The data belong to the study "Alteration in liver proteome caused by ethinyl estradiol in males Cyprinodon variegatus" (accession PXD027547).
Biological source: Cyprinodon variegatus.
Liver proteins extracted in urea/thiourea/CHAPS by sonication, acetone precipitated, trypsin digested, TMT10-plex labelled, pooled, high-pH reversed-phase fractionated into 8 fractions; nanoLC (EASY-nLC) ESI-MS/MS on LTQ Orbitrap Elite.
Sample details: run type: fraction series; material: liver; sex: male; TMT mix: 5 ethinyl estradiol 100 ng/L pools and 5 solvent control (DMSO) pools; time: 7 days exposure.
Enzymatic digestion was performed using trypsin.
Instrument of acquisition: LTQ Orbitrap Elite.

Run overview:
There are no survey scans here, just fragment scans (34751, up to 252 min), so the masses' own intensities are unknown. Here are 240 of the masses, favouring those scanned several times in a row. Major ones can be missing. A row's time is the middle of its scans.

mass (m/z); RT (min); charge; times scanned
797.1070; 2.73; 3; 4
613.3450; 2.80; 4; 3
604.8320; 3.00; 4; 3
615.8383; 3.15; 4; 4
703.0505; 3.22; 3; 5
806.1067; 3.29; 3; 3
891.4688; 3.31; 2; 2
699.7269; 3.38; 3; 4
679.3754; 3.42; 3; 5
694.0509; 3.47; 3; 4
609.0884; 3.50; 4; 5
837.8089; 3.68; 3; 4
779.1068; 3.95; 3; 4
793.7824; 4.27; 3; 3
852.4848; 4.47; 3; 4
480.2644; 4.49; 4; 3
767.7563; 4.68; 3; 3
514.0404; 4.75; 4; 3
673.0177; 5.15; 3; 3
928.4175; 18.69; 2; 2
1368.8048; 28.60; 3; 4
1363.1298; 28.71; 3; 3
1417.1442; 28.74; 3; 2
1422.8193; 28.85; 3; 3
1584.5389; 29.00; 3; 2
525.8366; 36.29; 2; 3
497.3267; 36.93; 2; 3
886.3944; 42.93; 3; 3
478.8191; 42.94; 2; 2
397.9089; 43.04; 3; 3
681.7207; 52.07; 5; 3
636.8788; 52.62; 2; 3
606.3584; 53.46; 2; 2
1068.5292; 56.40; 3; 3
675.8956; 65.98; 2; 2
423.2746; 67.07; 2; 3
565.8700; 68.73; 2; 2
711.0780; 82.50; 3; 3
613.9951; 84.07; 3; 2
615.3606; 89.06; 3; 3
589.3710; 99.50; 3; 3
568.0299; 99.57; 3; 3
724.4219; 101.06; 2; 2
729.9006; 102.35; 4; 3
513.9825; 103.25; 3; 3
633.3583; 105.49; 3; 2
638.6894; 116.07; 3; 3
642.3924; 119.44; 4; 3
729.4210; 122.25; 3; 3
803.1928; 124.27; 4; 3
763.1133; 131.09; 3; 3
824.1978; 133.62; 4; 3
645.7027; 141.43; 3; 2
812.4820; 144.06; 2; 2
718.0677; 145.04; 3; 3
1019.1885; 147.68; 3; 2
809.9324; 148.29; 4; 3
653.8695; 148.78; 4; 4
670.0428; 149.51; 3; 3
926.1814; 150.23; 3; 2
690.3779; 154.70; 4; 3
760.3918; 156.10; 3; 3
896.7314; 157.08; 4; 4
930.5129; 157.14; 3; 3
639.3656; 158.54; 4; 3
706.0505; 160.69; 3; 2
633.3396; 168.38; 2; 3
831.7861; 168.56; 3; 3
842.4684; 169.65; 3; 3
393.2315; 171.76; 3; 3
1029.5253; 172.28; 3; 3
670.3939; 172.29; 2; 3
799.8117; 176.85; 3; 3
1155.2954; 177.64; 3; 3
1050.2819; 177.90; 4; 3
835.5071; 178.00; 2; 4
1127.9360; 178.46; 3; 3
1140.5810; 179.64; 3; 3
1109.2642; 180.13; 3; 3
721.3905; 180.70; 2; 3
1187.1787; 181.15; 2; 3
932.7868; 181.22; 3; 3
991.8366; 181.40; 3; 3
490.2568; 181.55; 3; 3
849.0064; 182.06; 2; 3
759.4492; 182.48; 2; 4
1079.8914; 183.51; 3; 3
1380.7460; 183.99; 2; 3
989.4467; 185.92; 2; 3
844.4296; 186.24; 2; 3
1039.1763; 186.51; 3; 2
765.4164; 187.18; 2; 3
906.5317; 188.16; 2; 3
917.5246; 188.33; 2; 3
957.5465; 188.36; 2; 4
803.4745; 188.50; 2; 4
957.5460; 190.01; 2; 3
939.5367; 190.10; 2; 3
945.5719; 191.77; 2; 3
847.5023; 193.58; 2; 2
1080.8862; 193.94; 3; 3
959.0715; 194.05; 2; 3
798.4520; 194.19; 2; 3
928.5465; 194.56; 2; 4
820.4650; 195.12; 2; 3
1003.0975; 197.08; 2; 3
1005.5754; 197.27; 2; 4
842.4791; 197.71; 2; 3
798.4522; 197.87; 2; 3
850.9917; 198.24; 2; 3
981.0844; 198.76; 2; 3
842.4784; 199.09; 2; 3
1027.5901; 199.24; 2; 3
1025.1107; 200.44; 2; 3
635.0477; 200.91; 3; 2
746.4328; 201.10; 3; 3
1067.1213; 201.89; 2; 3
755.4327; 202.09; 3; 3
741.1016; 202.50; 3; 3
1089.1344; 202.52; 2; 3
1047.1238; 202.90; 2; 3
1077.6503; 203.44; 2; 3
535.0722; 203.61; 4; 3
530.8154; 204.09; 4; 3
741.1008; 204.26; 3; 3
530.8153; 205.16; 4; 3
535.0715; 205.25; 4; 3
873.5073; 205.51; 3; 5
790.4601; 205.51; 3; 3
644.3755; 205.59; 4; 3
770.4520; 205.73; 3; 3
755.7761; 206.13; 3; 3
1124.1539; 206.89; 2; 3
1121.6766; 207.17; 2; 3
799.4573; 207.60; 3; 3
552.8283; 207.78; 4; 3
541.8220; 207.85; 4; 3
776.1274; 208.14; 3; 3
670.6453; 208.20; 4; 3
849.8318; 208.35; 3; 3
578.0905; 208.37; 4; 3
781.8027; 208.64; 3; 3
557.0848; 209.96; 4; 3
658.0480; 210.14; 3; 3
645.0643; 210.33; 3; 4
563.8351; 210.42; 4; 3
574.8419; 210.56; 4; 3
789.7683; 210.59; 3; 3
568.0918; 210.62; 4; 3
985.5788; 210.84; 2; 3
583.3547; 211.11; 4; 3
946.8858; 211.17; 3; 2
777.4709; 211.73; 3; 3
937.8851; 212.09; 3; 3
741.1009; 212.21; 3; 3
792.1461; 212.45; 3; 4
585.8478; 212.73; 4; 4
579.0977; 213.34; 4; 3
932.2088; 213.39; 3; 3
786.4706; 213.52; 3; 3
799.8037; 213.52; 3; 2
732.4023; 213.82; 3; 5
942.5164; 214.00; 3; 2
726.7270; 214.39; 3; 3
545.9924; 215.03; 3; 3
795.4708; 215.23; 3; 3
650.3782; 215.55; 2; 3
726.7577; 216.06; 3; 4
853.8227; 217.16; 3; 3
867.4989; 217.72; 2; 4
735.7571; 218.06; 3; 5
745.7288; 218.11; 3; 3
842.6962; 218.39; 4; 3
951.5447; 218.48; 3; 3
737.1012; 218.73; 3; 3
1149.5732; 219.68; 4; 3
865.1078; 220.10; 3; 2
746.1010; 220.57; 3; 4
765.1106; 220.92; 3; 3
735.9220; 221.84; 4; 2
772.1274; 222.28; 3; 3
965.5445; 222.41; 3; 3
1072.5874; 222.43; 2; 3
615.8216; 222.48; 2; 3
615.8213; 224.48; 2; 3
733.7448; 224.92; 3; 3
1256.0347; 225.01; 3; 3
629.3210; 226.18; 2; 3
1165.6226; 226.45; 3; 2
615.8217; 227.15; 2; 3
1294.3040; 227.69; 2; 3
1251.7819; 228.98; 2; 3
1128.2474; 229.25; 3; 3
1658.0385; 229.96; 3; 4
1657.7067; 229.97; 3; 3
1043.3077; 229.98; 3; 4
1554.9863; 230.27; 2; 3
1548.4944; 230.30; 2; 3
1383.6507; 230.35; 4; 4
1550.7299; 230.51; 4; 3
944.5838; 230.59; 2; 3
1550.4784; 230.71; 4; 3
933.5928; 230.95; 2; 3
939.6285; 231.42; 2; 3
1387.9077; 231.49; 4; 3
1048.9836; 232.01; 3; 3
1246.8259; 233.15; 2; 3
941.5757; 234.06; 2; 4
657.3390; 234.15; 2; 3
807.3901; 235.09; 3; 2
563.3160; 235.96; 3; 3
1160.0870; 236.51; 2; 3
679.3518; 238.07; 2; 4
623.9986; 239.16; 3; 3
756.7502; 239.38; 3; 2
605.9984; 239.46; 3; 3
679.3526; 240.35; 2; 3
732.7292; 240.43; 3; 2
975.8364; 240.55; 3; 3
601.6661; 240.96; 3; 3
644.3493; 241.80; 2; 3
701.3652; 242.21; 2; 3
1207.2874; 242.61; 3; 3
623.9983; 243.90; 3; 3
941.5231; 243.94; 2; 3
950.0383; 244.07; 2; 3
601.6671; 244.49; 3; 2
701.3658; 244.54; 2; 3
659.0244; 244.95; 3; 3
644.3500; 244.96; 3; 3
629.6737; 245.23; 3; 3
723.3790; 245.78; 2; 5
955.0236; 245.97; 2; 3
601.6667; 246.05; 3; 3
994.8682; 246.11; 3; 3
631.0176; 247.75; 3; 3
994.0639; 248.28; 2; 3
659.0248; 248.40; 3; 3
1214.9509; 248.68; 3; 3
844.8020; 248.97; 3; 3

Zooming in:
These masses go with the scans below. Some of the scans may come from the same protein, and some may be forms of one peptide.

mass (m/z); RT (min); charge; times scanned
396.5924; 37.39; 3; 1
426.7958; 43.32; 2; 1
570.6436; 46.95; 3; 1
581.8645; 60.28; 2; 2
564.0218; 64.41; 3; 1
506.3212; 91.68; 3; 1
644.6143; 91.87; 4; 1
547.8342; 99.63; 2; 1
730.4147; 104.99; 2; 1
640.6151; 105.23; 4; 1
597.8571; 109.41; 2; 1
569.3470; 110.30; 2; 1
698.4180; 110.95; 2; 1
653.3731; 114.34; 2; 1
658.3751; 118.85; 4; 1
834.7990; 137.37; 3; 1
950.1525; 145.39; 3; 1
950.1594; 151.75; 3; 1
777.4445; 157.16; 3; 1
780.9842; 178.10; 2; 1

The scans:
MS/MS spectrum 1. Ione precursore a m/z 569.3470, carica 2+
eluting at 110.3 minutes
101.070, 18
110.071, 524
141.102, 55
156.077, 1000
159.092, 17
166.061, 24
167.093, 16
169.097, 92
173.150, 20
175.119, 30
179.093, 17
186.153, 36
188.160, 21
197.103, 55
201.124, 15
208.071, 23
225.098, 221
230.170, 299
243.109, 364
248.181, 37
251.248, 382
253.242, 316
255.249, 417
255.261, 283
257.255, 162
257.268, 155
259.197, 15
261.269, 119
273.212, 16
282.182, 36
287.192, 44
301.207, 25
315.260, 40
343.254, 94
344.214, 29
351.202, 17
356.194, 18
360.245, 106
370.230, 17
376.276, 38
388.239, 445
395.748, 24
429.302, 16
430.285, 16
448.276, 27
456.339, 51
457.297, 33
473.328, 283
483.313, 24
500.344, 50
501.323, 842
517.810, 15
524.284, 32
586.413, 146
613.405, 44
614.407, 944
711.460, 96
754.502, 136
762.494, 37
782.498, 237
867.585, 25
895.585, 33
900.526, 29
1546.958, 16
Proposed sequence: (+229.16)-GTILPALSH (confidence 0.99)
What each peak is: 156.077 -> y1 | 243.109 -> y2 | 356.194 -> y3 | 524.284 -> y5 | 287.192 -> b1 | 388.239 -> b2 | 501.323 -> b3 | 614.407 -> b4 | 711.460 -> b5 | 782.498 -> b6 | 895.585 -> b7 | 225.098 -> y2-H2O | 370.230 -> b2-H2O | 483.313 -> b3-H2O | 259.197 -> a1 | 360.245 -> a2 | 473.328 -> a3 | 586.413 -> a4 | 754.502 -> a6 | 867.585 -> a7 | 141.102 -> int. PA-CO | 169.097 -> int. PA | 201.124 -> int. LS | 282.182 -> int. LPA | 110.071 -> Imm-H | 230.170 -> whole tag

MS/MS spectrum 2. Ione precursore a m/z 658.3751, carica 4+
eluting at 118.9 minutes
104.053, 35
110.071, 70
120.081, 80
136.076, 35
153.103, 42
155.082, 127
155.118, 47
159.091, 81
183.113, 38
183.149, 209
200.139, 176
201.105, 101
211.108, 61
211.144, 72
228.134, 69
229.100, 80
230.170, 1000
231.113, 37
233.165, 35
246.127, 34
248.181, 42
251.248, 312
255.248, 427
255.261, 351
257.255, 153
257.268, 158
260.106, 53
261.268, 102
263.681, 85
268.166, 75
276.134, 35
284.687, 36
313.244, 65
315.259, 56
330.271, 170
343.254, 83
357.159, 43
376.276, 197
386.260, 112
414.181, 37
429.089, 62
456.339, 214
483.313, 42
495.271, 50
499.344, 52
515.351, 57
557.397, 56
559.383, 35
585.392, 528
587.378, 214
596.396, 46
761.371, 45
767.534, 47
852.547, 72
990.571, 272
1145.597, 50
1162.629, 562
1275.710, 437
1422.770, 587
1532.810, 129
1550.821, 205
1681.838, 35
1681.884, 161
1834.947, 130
Proposed sequence: NLK(+229.16)PLGPMQFLGDEETVRK(+229.16) (confidence 0.99)
What each peak is: 376.276 -> y1 | 990.571 -> y6 | 1162.629 -> y8 | 1275.710 -> y9 | 1422.770 -> y10 | 1550.821 -> y11 | 1681.884 -> y12 | 228.134 -> b2 | 585.392 -> b3 | 852.547 -> b6 | 515.351 -> y2-NH3 | 1145.597 -> y8-NH3 | 1532.810 -> y11-H2O | 211.108 -> b2-NH3 | 284.687 -> b3-NH3^2 | 200.139 -> a2 | 557.397 -> a3 | 155.082 -> int. GP | 183.149 -> int. PL-CO | 201.105 -> int. PM-CO | 211.144 -> int. PL | 229.100 -> int. PM | 260.106 -> int. MQ | 268.166 -> int. PLG | 276.134 -> int. QF | 357.159 -> int. PMQ | 414.181 -> int. GPMQ | 104.053 -> Imm-M | 120.081 -> Imm-F | 230.170 -> whole tag

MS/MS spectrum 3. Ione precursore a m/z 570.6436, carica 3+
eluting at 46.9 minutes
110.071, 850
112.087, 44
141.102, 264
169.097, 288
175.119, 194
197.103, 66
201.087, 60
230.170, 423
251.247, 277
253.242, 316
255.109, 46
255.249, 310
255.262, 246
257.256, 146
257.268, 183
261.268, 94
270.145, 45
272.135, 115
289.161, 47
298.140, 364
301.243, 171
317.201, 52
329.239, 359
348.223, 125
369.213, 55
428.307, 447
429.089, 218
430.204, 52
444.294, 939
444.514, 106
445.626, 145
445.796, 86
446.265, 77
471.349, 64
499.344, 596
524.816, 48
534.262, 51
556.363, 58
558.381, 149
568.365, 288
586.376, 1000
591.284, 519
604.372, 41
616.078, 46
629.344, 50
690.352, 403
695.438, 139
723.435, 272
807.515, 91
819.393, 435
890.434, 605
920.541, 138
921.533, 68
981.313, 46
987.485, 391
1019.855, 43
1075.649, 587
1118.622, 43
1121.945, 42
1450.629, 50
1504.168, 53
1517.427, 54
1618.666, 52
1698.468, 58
Proposed sequence: (+229.16)-VVASHPAEVGSSANR (confidence 0.99)
What each peak is: 175.119 -> y1 | 289.161 -> y2 | 534.262 -> y5 | 591.284 -> y6 | 690.352 -> y7 | 819.393 -> y8 | 890.434 -> y9 | 987.485 -> y10 | 329.239 -> b1 | 428.307 -> b2 | 499.344 -> b3 | 586.376 -> b4 | 723.435 -> b5 | 446.265 -> b7^2 | 272.135 -> y2-NH3 | 430.204 -> y4-NH3 | 568.365 -> b4-H2O | 301.243 -> a1 | 471.349 -> a3 | 558.381 -> a4 | 695.438 -> a5 | 141.102 -> int. PA-CO | 169.097 -> int. PA | 201.087 -> int. AE | 298.140 -> int. PAE | 110.071 -> Imm-H | 112.087 -> Imm-R-NH3 | 230.170 -> whole tag

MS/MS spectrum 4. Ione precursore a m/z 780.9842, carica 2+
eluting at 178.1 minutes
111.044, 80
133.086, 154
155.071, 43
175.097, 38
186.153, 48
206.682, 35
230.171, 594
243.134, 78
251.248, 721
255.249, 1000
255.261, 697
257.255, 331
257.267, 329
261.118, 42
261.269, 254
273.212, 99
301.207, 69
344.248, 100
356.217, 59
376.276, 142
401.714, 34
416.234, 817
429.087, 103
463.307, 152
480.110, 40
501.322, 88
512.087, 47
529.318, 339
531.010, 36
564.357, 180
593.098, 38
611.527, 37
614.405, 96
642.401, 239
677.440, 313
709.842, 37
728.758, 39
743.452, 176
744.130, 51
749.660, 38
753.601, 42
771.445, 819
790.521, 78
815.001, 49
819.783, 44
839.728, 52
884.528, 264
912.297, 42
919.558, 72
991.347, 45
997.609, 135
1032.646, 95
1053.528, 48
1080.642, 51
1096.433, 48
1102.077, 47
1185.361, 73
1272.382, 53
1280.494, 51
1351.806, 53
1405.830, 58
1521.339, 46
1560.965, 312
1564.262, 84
Proposed sequence: (+229.16)-ADLLEILTSK(+229.16) (confidence 0.99)
What each peak is: 376.276 -> y1 | 463.307 -> y2 | 564.357 -> y3 | 677.440 -> y4 | 790.521 -> y5 | 919.558 -> y6 | 1032.646 -> y7 | 301.207 -> b1 | 416.234 -> b2 | 529.318 -> b3 | 642.401 -> b4 | 771.445 -> b5 | 884.528 -> b6 | 997.609 -> b7 | 1080.642 -> b8-H2O | 273.212 -> a1 | 501.322 -> a3 | 614.405 -> a4 | 743.452 -> a5 | 1560.965 -> precursor | 356.217 -> int. LLE | 230.171 -> whole tag

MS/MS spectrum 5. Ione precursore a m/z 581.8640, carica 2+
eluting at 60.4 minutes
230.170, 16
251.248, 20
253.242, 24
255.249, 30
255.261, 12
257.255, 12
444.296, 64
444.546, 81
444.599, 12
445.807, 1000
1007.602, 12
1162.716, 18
Proposed sequence: (+229.16)-SAQLASK(+229.16) (confidence 0.60) / anything else (confidence 0.40)
What each peak is: 1162.716 -> precursor | 230.170 -> whole tag

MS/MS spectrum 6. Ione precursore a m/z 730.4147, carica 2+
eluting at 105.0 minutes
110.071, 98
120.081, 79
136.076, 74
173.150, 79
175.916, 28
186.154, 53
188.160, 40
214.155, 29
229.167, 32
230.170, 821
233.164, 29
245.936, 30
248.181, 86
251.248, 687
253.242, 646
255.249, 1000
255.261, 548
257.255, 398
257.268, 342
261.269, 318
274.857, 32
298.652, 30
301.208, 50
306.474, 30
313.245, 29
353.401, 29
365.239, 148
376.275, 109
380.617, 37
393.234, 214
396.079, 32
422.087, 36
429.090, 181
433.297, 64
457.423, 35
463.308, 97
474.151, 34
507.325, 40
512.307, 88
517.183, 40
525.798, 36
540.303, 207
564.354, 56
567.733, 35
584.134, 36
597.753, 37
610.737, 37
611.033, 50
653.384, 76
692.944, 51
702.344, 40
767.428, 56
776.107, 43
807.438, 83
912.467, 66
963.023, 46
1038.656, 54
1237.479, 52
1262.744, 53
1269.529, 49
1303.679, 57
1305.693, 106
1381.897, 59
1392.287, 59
Proposed sequence: (+229.16)-YFLNETSK(+229.16) (confidence 0.90)
What each peak is: 376.275 -> y1 | 463.308 -> y2 | 564.354 -> y3 | 807.438 -> y5 | 393.234 -> b1 | 540.303 -> b2 | 653.384 -> b3 | 767.428 -> b4 | 365.239 -> a1 | 512.307 -> a2 | 120.081 -> Imm-F | 136.076 -> Imm-Y | 230.170 -> whole tag

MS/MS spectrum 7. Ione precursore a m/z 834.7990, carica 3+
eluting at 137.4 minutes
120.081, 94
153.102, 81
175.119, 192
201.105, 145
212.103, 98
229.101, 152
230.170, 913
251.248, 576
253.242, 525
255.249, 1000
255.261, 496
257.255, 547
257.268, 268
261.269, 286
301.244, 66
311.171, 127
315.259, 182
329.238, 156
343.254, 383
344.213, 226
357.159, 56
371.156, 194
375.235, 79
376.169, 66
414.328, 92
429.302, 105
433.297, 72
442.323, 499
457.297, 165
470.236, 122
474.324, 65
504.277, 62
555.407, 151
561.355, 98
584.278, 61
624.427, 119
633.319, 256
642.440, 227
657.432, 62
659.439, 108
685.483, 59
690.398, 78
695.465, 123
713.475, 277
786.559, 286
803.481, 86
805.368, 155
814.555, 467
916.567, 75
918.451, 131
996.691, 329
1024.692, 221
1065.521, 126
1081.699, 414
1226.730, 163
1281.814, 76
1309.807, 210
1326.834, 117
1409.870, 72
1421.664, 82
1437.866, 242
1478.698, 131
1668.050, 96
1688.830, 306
Proposed sequence: (+229.16)-NLK(+229.16)PLGPMQFLGDEETVR (confidence 0.99)
What each peak is: 175.119 -> y1 | 375.235 -> y3 | 504.277 -> y4 | 633.319 -> y5 | 805.368 -> y7 | 918.451 -> y8 | 1065.521 -> y9 | 1421.664 -> y12 | 1478.698 -> y13 | 1688.830 -> y15 | 344.213 -> b1 | 457.297 -> b2 | 814.555 -> b3 | 1024.692 -> b5 | 1309.807 -> b8 | 1437.866 -> b9 | 429.302 -> a2 | 786.559 -> a3 | 996.691 -> a5 | 1281.814 -> a8 | 1409.870 -> a9 | 357.159 -> int. PMQ | 120.081 -> Imm-F | 230.170 -> whole tag
Likely also present: (+229.16)-IVPNVLLEQGK(+229.16) [z=2] - 433.297 -> y2 | 442.323 -> b2 | 561.355 -> y3 | 690.398 -> y4 | 803.481 -> y5 | 916.567 -> y6 | 1226.730 -> y9

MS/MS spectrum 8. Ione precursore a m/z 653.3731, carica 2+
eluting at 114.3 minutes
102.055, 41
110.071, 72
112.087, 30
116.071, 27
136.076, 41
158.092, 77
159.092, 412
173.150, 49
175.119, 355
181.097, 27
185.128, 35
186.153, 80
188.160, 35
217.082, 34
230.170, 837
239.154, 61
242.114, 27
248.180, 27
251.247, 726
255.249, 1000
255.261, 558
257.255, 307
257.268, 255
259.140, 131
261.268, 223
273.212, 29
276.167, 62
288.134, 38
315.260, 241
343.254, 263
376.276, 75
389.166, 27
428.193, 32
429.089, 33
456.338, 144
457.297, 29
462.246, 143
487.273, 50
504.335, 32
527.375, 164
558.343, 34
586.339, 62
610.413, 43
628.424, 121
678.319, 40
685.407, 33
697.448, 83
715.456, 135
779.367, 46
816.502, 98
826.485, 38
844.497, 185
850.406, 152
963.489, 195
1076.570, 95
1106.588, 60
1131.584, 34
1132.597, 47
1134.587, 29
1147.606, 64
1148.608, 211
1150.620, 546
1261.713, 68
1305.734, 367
Proposed sequence: (+229.16)-LLATSEWTR (confidence 0.99)
What each peak is: 175.119 -> y1 | 276.167 -> y2 | 462.246 -> y3 | 678.319 -> y5 | 779.367 -> y6 | 850.406 -> y7 | 963.489 -> y8 | 343.254 -> b1 | 456.338 -> b2 | 527.375 -> b3 | 628.424 -> b4 | 715.456 -> b5 | 844.497 -> b6 | 158.092 -> y1-NH3 | 259.140 -> y2-NH3 | 610.413 -> b4-H2O | 697.448 -> b5-H2O | 826.485 -> b6-H2O | 315.260 -> a1 | 816.502 -> a6 | 1305.734 -> precursor | 389.166 -> int. ATSE | 102.055 -> Imm-E | 112.087 -> Imm-R-NH3 | 159.092 -> Imm-W | 230.170 -> whole tag

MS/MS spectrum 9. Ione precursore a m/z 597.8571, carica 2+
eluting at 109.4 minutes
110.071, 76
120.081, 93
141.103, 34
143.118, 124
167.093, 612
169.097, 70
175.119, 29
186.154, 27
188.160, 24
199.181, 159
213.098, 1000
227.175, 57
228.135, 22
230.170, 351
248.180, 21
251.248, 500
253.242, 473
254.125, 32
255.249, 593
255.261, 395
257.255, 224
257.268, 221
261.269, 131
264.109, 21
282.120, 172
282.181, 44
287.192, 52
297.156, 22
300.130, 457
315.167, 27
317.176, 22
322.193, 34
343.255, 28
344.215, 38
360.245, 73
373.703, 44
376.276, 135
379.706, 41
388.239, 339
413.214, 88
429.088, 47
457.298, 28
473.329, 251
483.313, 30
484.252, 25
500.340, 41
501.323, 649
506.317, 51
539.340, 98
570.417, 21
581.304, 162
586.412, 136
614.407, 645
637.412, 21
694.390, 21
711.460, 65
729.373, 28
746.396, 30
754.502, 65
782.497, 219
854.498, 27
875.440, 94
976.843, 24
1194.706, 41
Compared with scan 1, this peptide measures about 57.02 Da heavier. Recurring here: scan 1's b1, b2, b3, b4, b5 and b6. Shifted by that mass: scan 1's y1 to 213.098, y2 to 300.130, y3 to 413.214, y5 to 581.304.
Proposed sequence: (+229.16)-GTILPALSH(+57.02) (confidence 0.90)
What each peak is: 213.098 -> y1 | 300.130 -> y2 | 413.214 -> y3 | 484.252 -> y4 | 581.304 -> y5 | 694.390 -> y6 | 287.192 -> b1 | 388.239 -> b2 | 501.323 -> b3 | 614.407 -> b4 | 711.460 -> b5 | 782.497 -> b6 | 282.120 -> y2-H2O | 483.313 -> b3-H2O | 360.245 -> a2 | 473.329 -> a3 | 586.412 -> a4 | 754.502 -> a6 | 1194.706 -> precursor | 141.103 -> int. PA-CO | 169.097 -> int. PA | 199.181 -> int. IL-CO | 227.175 -> int. IL | 282.181 -> int. LPA | 110.071 -> Imm-H | 230.170 -> whole tag

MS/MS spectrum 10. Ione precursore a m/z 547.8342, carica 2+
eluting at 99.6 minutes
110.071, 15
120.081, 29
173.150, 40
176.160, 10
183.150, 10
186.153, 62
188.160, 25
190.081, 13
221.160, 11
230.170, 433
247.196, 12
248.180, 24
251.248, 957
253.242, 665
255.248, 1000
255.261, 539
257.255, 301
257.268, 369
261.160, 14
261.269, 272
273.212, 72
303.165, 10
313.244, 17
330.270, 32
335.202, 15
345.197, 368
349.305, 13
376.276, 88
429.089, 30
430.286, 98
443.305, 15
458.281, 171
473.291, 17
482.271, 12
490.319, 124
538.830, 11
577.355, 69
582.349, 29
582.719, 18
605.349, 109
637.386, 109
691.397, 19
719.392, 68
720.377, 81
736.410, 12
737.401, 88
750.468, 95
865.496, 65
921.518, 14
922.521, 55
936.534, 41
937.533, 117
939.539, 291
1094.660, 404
Proposed sequence: no reliable match

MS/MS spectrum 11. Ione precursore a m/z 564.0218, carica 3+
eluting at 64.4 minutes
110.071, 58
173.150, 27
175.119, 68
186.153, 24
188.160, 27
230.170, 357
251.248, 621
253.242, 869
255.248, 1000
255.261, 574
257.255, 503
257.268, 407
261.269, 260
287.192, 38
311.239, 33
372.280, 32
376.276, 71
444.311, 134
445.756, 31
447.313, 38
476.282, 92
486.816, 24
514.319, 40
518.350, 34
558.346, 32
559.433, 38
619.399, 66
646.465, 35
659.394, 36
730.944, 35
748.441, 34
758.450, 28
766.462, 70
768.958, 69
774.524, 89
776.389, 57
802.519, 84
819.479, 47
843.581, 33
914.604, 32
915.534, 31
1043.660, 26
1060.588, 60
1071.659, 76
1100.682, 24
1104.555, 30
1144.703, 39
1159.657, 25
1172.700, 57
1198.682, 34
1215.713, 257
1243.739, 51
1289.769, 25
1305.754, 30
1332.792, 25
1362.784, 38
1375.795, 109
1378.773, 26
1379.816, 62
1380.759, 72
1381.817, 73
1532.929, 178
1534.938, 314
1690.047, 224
Proposed sequence: (+229.16)-GLNK(+229.16)AETAAK(+229.16) (confidence 0.90)
What each peak is: 376.276 -> y1 | 447.313 -> y2 | 518.350 -> y3 | 619.399 -> y4 | 748.441 -> y5 | 819.479 -> y6 | 287.192 -> b1 | 514.319 -> b3 | 1071.659 -> b6 | 1172.700 -> b7 | 1243.739 -> b8 | 372.280 -> a2 | 1043.660 -> a6 | 1144.703 -> a7 | 558.346 -> precursor-NH3^3 | 1690.047 -> precursor | 230.170 -> whole tag

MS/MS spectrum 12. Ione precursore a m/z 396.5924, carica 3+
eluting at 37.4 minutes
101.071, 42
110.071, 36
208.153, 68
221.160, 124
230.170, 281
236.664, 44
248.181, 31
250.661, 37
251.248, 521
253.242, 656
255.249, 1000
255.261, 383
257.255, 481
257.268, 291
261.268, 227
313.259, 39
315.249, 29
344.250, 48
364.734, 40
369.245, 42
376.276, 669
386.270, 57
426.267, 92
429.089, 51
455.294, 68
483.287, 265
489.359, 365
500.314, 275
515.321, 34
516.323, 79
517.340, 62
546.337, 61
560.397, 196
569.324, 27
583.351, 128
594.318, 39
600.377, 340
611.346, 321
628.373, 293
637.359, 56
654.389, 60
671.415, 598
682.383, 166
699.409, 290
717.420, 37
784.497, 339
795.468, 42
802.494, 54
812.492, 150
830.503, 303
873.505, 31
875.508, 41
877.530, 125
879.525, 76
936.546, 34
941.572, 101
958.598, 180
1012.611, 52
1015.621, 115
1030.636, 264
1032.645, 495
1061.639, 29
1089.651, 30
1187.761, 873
Proposed sequence: (+229.16)-RGGQALK(+229.16) (confidence 0.99)
What each peak is: 376.276 -> y1 | 489.359 -> y2 | 560.397 -> y3 | 802.494 -> y6 | 386.270 -> b1 | 500.314 -> b3 | 250.661 -> b3^2 | 628.373 -> b4 | 699.409 -> b5 | 812.492 -> b6 | 426.267 -> b2-NH3 | 483.287 -> b3-NH3 | 611.346 -> b4-NH3 | 682.383 -> b5-NH3 | 795.468 -> b6-NH3 | 600.377 -> a4 | 671.415 -> a5 | 784.497 -> a6 | 1187.761 -> precursor | 101.071 -> Imm-Q | 230.170 -> whole tag

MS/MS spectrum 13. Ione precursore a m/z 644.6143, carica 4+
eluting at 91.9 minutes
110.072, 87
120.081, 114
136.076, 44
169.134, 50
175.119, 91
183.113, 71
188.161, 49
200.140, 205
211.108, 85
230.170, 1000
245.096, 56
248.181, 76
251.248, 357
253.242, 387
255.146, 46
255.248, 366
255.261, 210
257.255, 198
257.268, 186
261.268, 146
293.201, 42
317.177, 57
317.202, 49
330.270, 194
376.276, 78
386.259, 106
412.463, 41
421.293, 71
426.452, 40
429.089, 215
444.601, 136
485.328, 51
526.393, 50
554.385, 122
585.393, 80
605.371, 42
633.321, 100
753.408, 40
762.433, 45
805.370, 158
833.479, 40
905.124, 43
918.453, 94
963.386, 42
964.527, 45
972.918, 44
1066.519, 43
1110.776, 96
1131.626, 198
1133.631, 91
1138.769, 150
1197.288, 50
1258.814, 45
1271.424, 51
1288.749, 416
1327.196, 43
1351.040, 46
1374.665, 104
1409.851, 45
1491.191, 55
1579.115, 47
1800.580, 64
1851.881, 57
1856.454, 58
Proposed sequence: NLK(+229.16)PVK(+229.16)PM(+15.99)QFLGDEETVR (confidence 0.65) / NLK(+229.16)PVK(+229.16)P(+15.99)MQFLGDEETVR (confidence 0.20) / anything else (confidence 0.15)
Positional isomers that this scan does not fully resolve.
What each peak is for the first candidate: 175.119 -> y1 | 633.321 -> y5 | 805.370 -> y7 | 918.453 -> y8 | 585.393 -> b3 | 293.201 -> b3^2 | 1138.769 -> b6 | 211.108 -> b2-NH3 | 200.140 -> a2 | 1110.776 -> a6 | 120.081 -> Imm-F | 230.170 -> whole tag

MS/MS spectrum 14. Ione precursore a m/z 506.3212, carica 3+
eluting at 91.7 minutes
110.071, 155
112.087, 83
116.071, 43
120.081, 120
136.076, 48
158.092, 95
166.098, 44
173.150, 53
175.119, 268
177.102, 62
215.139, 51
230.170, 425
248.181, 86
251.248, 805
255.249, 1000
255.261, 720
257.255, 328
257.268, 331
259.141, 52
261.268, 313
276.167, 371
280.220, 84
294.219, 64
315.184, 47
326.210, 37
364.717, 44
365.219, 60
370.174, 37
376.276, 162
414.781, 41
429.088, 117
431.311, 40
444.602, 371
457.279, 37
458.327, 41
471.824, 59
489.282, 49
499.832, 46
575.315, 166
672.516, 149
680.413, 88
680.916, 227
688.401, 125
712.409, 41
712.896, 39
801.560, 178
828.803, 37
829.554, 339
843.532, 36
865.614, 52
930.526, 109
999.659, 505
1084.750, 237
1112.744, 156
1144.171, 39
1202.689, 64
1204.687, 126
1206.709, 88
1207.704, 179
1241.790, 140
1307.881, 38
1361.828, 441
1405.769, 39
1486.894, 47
Proposed sequence: (+229.16)-K(+229.16)LELGIETR (confidence 0.99)
What each peak is: 175.119 -> y1 | 276.167 -> y2 | 575.315 -> y5 | 688.401 -> y6 | 930.526 -> y8 | 294.219 -> b1^2 | 829.554 -> b3 | 471.824 -> b4^2 | 999.659 -> b5 | 1112.744 -> b6 | 1241.790 -> b7 | 158.092 -> y1-NH3 | 259.141 -> y2-NH3 | 672.516 -> a2 | 801.560 -> a3 | 1084.750 -> a6 | 112.087 -> Imm-R-NH3 | 230.170 -> whole tag

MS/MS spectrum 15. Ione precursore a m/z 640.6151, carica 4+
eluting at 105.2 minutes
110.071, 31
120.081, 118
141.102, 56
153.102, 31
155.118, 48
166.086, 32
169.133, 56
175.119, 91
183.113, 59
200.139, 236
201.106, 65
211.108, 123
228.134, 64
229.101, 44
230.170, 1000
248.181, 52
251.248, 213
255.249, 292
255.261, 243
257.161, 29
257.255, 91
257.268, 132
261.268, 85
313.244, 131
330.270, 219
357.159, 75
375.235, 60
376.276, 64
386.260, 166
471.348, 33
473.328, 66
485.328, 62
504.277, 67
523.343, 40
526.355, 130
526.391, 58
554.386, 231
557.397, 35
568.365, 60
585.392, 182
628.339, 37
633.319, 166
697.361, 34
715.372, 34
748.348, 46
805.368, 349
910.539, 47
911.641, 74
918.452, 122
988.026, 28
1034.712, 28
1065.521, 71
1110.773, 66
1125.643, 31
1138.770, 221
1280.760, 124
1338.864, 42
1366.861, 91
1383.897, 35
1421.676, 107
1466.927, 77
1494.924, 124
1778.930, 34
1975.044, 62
Proposed sequence: NLK(+229.16)PVK(+229.16)PMQFLGDEETVR (confidence 0.99)
What each peak is: 175.119 -> y1 | 375.235 -> y3 | 504.277 -> y4 | 633.319 -> y5 | 748.348 -> y6 | 805.368 -> y7 | 918.452 -> y8 | 1065.521 -> y9 | 1421.676 -> y12 | 1778.930 -> y13 | 1975.044 -> y15 | 988.026 -> y15^2 | 228.134 -> b2 | 585.392 -> b3 | 1138.770 -> b6 | 1366.861 -> b8 | 1494.924 -> b9 | 257.161 -> y2-NH3 | 211.108 -> b2-NH3 | 568.365 -> b3-NH3 | 200.139 -> a2 | 557.397 -> a3 | 1110.773 -> a6 | 1338.864 -> a8 | 1466.927 -> a9 | 357.159 -> int. PMQ | 554.386 -> int. K(+229.16)PV | 910.539 -> int. PVK(+229.16)PMQ | 911.641 -> int. K(+229.16)PVK(+229.16) | 120.081 -> Imm-F | 230.170 -> whole tag

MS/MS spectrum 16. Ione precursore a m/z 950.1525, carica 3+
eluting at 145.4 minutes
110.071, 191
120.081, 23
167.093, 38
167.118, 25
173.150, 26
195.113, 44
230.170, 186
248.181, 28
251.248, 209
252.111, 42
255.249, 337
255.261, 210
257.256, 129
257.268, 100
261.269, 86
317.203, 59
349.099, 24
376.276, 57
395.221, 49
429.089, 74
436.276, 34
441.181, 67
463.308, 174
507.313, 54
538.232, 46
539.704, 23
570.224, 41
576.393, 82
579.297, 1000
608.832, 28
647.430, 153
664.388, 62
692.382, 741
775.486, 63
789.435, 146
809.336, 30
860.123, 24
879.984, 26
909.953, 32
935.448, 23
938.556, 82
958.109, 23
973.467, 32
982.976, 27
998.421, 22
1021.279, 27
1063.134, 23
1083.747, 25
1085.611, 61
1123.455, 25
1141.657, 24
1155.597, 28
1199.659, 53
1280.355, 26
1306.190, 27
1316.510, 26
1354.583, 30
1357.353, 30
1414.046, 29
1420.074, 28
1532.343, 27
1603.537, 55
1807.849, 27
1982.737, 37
Proposed sequence: (+229.16)-SFDIPPPPMDEGHNFYQAISK(+229.16) (confidence 0.99)
What each peak is: 376.276 -> y1 | 463.308 -> y2 | 576.393 -> y3 | 647.430 -> y4 | 775.486 -> y5 | 938.556 -> y6 | 1085.611 -> y7 | 1199.659 -> y8 | 317.203 -> b1 | 579.297 -> b3 | 692.382 -> b4 | 789.435 -> b5 | 973.467 -> y15-NH3^2 | 436.276 -> a2 | 664.388 -> a4 | 167.118 -> int. PP-CO | 195.113 -> int. PP | 252.111 -> int. HN | 441.181 -> int. PPMD | 538.232 -> int. PPPMD | 570.224 -> int. PPMDE | 110.071 -> Imm-H | 120.081 -> Imm-F | 230.170 -> whole tag

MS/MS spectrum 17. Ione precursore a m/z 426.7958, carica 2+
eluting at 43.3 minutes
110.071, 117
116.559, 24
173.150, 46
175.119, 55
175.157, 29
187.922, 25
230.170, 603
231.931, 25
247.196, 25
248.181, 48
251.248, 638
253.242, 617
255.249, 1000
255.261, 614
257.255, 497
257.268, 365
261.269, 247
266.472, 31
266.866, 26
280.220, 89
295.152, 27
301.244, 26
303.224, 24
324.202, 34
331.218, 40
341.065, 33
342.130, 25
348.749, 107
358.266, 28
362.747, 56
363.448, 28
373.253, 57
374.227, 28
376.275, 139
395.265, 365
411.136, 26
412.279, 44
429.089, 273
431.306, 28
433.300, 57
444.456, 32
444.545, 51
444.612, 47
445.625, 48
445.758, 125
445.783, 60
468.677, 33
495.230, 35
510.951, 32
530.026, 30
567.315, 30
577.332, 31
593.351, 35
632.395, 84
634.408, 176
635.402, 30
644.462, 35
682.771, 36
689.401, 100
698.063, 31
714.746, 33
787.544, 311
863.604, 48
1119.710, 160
Proposed sequence: unidentified

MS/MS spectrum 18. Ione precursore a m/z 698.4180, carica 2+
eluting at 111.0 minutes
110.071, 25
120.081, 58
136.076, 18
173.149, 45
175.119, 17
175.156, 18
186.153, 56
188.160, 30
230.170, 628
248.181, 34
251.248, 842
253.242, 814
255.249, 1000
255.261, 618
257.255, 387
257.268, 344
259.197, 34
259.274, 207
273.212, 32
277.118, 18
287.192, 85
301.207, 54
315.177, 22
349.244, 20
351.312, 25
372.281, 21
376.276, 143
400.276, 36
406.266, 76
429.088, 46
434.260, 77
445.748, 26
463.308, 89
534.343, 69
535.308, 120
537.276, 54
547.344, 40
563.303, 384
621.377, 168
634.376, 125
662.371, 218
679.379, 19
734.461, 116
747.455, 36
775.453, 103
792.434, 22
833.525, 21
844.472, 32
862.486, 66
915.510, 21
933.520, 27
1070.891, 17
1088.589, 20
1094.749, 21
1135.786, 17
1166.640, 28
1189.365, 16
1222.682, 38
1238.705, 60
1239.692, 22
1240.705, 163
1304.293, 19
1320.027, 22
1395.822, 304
Proposed sequence: (+229.16)-GFEVLSASK(+229.16) (confidence 0.99)
What each peak is: 376.276 -> y1 | 463.308 -> y2 | 534.343 -> y3 | 621.377 -> y4 | 734.461 -> y5 | 833.525 -> y6 | 287.192 -> b1 | 434.260 -> b2 | 563.303 -> b3 | 662.371 -> b4 | 775.453 -> b5 | 862.486 -> b6 | 933.520 -> b7 | 844.472 -> b6-H2O | 915.510 -> b7-H2O | 259.197 -> a1 | 406.266 -> a2 | 535.308 -> a3 | 634.376 -> a4 | 747.455 -> a5 | 1395.822 -> precursor | 120.081 -> Imm-F | 230.170 -> whole tag

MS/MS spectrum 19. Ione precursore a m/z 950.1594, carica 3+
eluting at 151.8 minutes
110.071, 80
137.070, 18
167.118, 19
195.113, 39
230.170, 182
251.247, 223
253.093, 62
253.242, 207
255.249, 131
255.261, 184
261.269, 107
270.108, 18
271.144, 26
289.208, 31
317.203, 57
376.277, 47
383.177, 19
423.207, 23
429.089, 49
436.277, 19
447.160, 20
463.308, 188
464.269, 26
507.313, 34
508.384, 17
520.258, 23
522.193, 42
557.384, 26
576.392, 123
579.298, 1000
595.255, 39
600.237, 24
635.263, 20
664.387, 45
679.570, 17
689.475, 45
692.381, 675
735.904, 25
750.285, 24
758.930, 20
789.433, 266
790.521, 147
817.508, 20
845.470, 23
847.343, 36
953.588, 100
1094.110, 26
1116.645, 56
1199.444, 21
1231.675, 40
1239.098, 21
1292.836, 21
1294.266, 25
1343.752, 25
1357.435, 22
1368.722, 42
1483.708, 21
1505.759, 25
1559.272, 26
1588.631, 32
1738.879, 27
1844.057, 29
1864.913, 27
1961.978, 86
Proposed sequence: (+229.16)-SFDIPPPPMGPDHDYYTIISK(+229.16) (confidence 0.99)
What each peak is: 376.277 -> y1 | 463.308 -> y2 | 576.392 -> y3 | 689.475 -> y4 | 790.521 -> y5 | 953.588 -> y6 | 1116.645 -> y7 | 1231.675 -> y8 | 1368.722 -> y9 | 317.203 -> b1 | 464.269 -> b2 | 579.298 -> b3 | 692.381 -> b4 | 789.433 -> b5 | 289.208 -> a1 | 436.277 -> a2 | 664.387 -> a4 | 167.118 -> int. PP-CO | 195.113 -> int. PP | 253.093 -> int. DH | 270.108 -> int. GPD | 383.177 -> int. PPMG | 423.207 -> int. PPPM | 520.258 -> int. PPPPM | 595.255 -> int. PPMGPD | 635.263 -> int. PMGPDH | 110.071 -> Imm-H | 230.170 -> whole tag

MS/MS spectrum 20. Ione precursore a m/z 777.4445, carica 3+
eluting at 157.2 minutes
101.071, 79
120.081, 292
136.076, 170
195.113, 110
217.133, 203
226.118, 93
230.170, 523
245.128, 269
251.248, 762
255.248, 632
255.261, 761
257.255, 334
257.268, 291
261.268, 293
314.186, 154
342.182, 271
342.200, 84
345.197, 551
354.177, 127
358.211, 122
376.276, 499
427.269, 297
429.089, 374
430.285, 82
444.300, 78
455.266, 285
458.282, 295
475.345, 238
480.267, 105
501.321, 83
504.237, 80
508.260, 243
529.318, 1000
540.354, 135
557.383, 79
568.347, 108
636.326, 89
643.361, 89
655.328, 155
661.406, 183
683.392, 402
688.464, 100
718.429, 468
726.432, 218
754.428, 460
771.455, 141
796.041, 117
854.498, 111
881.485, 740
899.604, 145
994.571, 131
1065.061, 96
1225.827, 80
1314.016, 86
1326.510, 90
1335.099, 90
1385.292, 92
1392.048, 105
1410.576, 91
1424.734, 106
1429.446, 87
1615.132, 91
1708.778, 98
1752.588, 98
Proposed sequence: (+229.16)-DLAPGAQPPFLLYGGEVK(+229.16) (confidence 0.99)
What each peak is: 376.276 -> y1 | 475.345 -> y2 | 661.406 -> y4 | 718.429 -> y5 | 881.485 -> y6 | 994.571 -> y7 | 345.197 -> b1 | 458.282 -> b2 | 529.318 -> b3 | 683.392 -> b5 | 754.428 -> b6 | 430.285 -> a2 | 501.321 -> a3 | 726.432 -> a6 | 226.118 -> int. APG | 342.182 -> int. PPF | 354.177 -> int. PGAQ | 358.211 -> int. PFL | 455.266 -> int. PPFL | 568.347 -> int. PPFLL | 101.071 -> Imm-Q | 120.081 -> Imm-F | 136.076 -> Imm-Y | 230.170 -> whole tag

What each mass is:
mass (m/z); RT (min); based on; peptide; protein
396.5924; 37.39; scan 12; (+229.16)-RGGQALK(+229.16); Phosphoglycerate mutase (A0A3Q2CZN2)
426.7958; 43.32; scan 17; unassigned; -
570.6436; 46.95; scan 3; (+229.16)-VVASHPAEVGSSANR; NADH:ubiquinone oxidoreductase subunit V3 (A0A3Q2CRY7)
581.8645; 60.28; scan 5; (+229.16)-SAQLASK(+229.16) (uncertain); NADH:ubiquinone oxidoreductase subunit V3 (A0A3Q2CRY7), if the peptide is right
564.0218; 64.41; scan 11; (+229.16)-GLNK(+229.16)AETAAK(+229.16); Phosphoglycerate mutase (A0A3Q2CZN2)
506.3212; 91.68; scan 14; (+229.16)-K(+229.16)LELGIETR; NADH:ubiquinone oxidoreductase subunit V3 (A0A3Q2CRY7)
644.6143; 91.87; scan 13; NLK(+229.16)PVK(+229.16)PM(+15.99)QFLGDEETVR (uncertain); Phosphoglycerate mutase (A0A3Q2CZN2), if the peptide is right
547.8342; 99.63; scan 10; unassigned; -
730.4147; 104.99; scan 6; (+229.16)-YFLNETSK(+229.16); Malonyl-CoA decarboxylase, mitochondrial (A0A3Q2GGW0)
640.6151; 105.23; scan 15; NLK(+229.16)PVK(+229.16)PMQFLGDEETVR; Phosphoglycerate mutase (A0A3Q2CZN2)
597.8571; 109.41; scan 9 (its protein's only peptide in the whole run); (+229.16)-GTILPALSH(+57.02); Fumarylacetoacetase (A0A3Q2CAJ6) (rests on one peptide)
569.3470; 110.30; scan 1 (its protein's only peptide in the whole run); (+229.16)-GTILPALSH; Fumarylacetoacetase (A0A3Q2CAJ6) (rests on one peptide)
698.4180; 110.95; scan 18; (+229.16)-GFEVLSASK(+229.16); NADH:ubiquinone oxidoreductase subunit V3 (A0A3Q2CRY7)
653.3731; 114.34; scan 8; (+229.16)-LLATSEWTR; Malonyl-CoA decarboxylase, mitochondrial (A0A3Q2GGW0)
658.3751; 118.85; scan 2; NLK(+229.16)PLGPMQFLGDEETVRK(+229.16); a variant or close relative of Phosphoglycerate mutase (A0A3Q2CZN2)
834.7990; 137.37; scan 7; (+229.16)-NLK(+229.16)PLGPMQFLGDEETVR; a variant or close relative of Phosphoglycerate mutase (A0A3Q2CZN2)
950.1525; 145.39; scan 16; (+229.16)-SFDIPPPPMDEGHNFYQAISK(+229.16); a variant or close relative of Phosphoglycerate mutase (A0A3Q2CZN2)
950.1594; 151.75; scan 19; (+229.16)-SFDIPPPPMGPDHDYYTIISK(+229.16); Phosphoglycerate mutase (A0A3Q2CZN2)
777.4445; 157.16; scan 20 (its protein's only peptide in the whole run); (+229.16)-DLAPGAQPPFLLYGGEVK(+229.16); Chloride intracellular channel protein (A0A3Q2DM41) (rests on one peptide)
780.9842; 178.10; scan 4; (+229.16)-ADLLEILTSK(+229.16); Malonyl-CoA decarboxylase, mitochondrial (A0A3Q2GGW0)

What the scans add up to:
- Scans 2, 7, 11, 12, 15, 16 and 19: 7 peptides of Phosphoglycerate mutase (A0A3Q2CZN2) or of its close relatives. Scan 13 may belong here too.
- Scans 3, 14 and 18: 3 peptides of NADH:ubiquinone oxidoreductase subunit V3 (A0A3Q2CRY7). These scans cover residues 183-191, 242-250 and 325-339 of its 422 residues. Scan 5 may belong here too.
- Scans 4, 6 and 8: 3 peptides of Malonyl-CoA decarboxylase, mitochondrial (A0A3Q2GGW0). These scans cover residues 165-174, 389-397 and 467-474 of its 504 residues.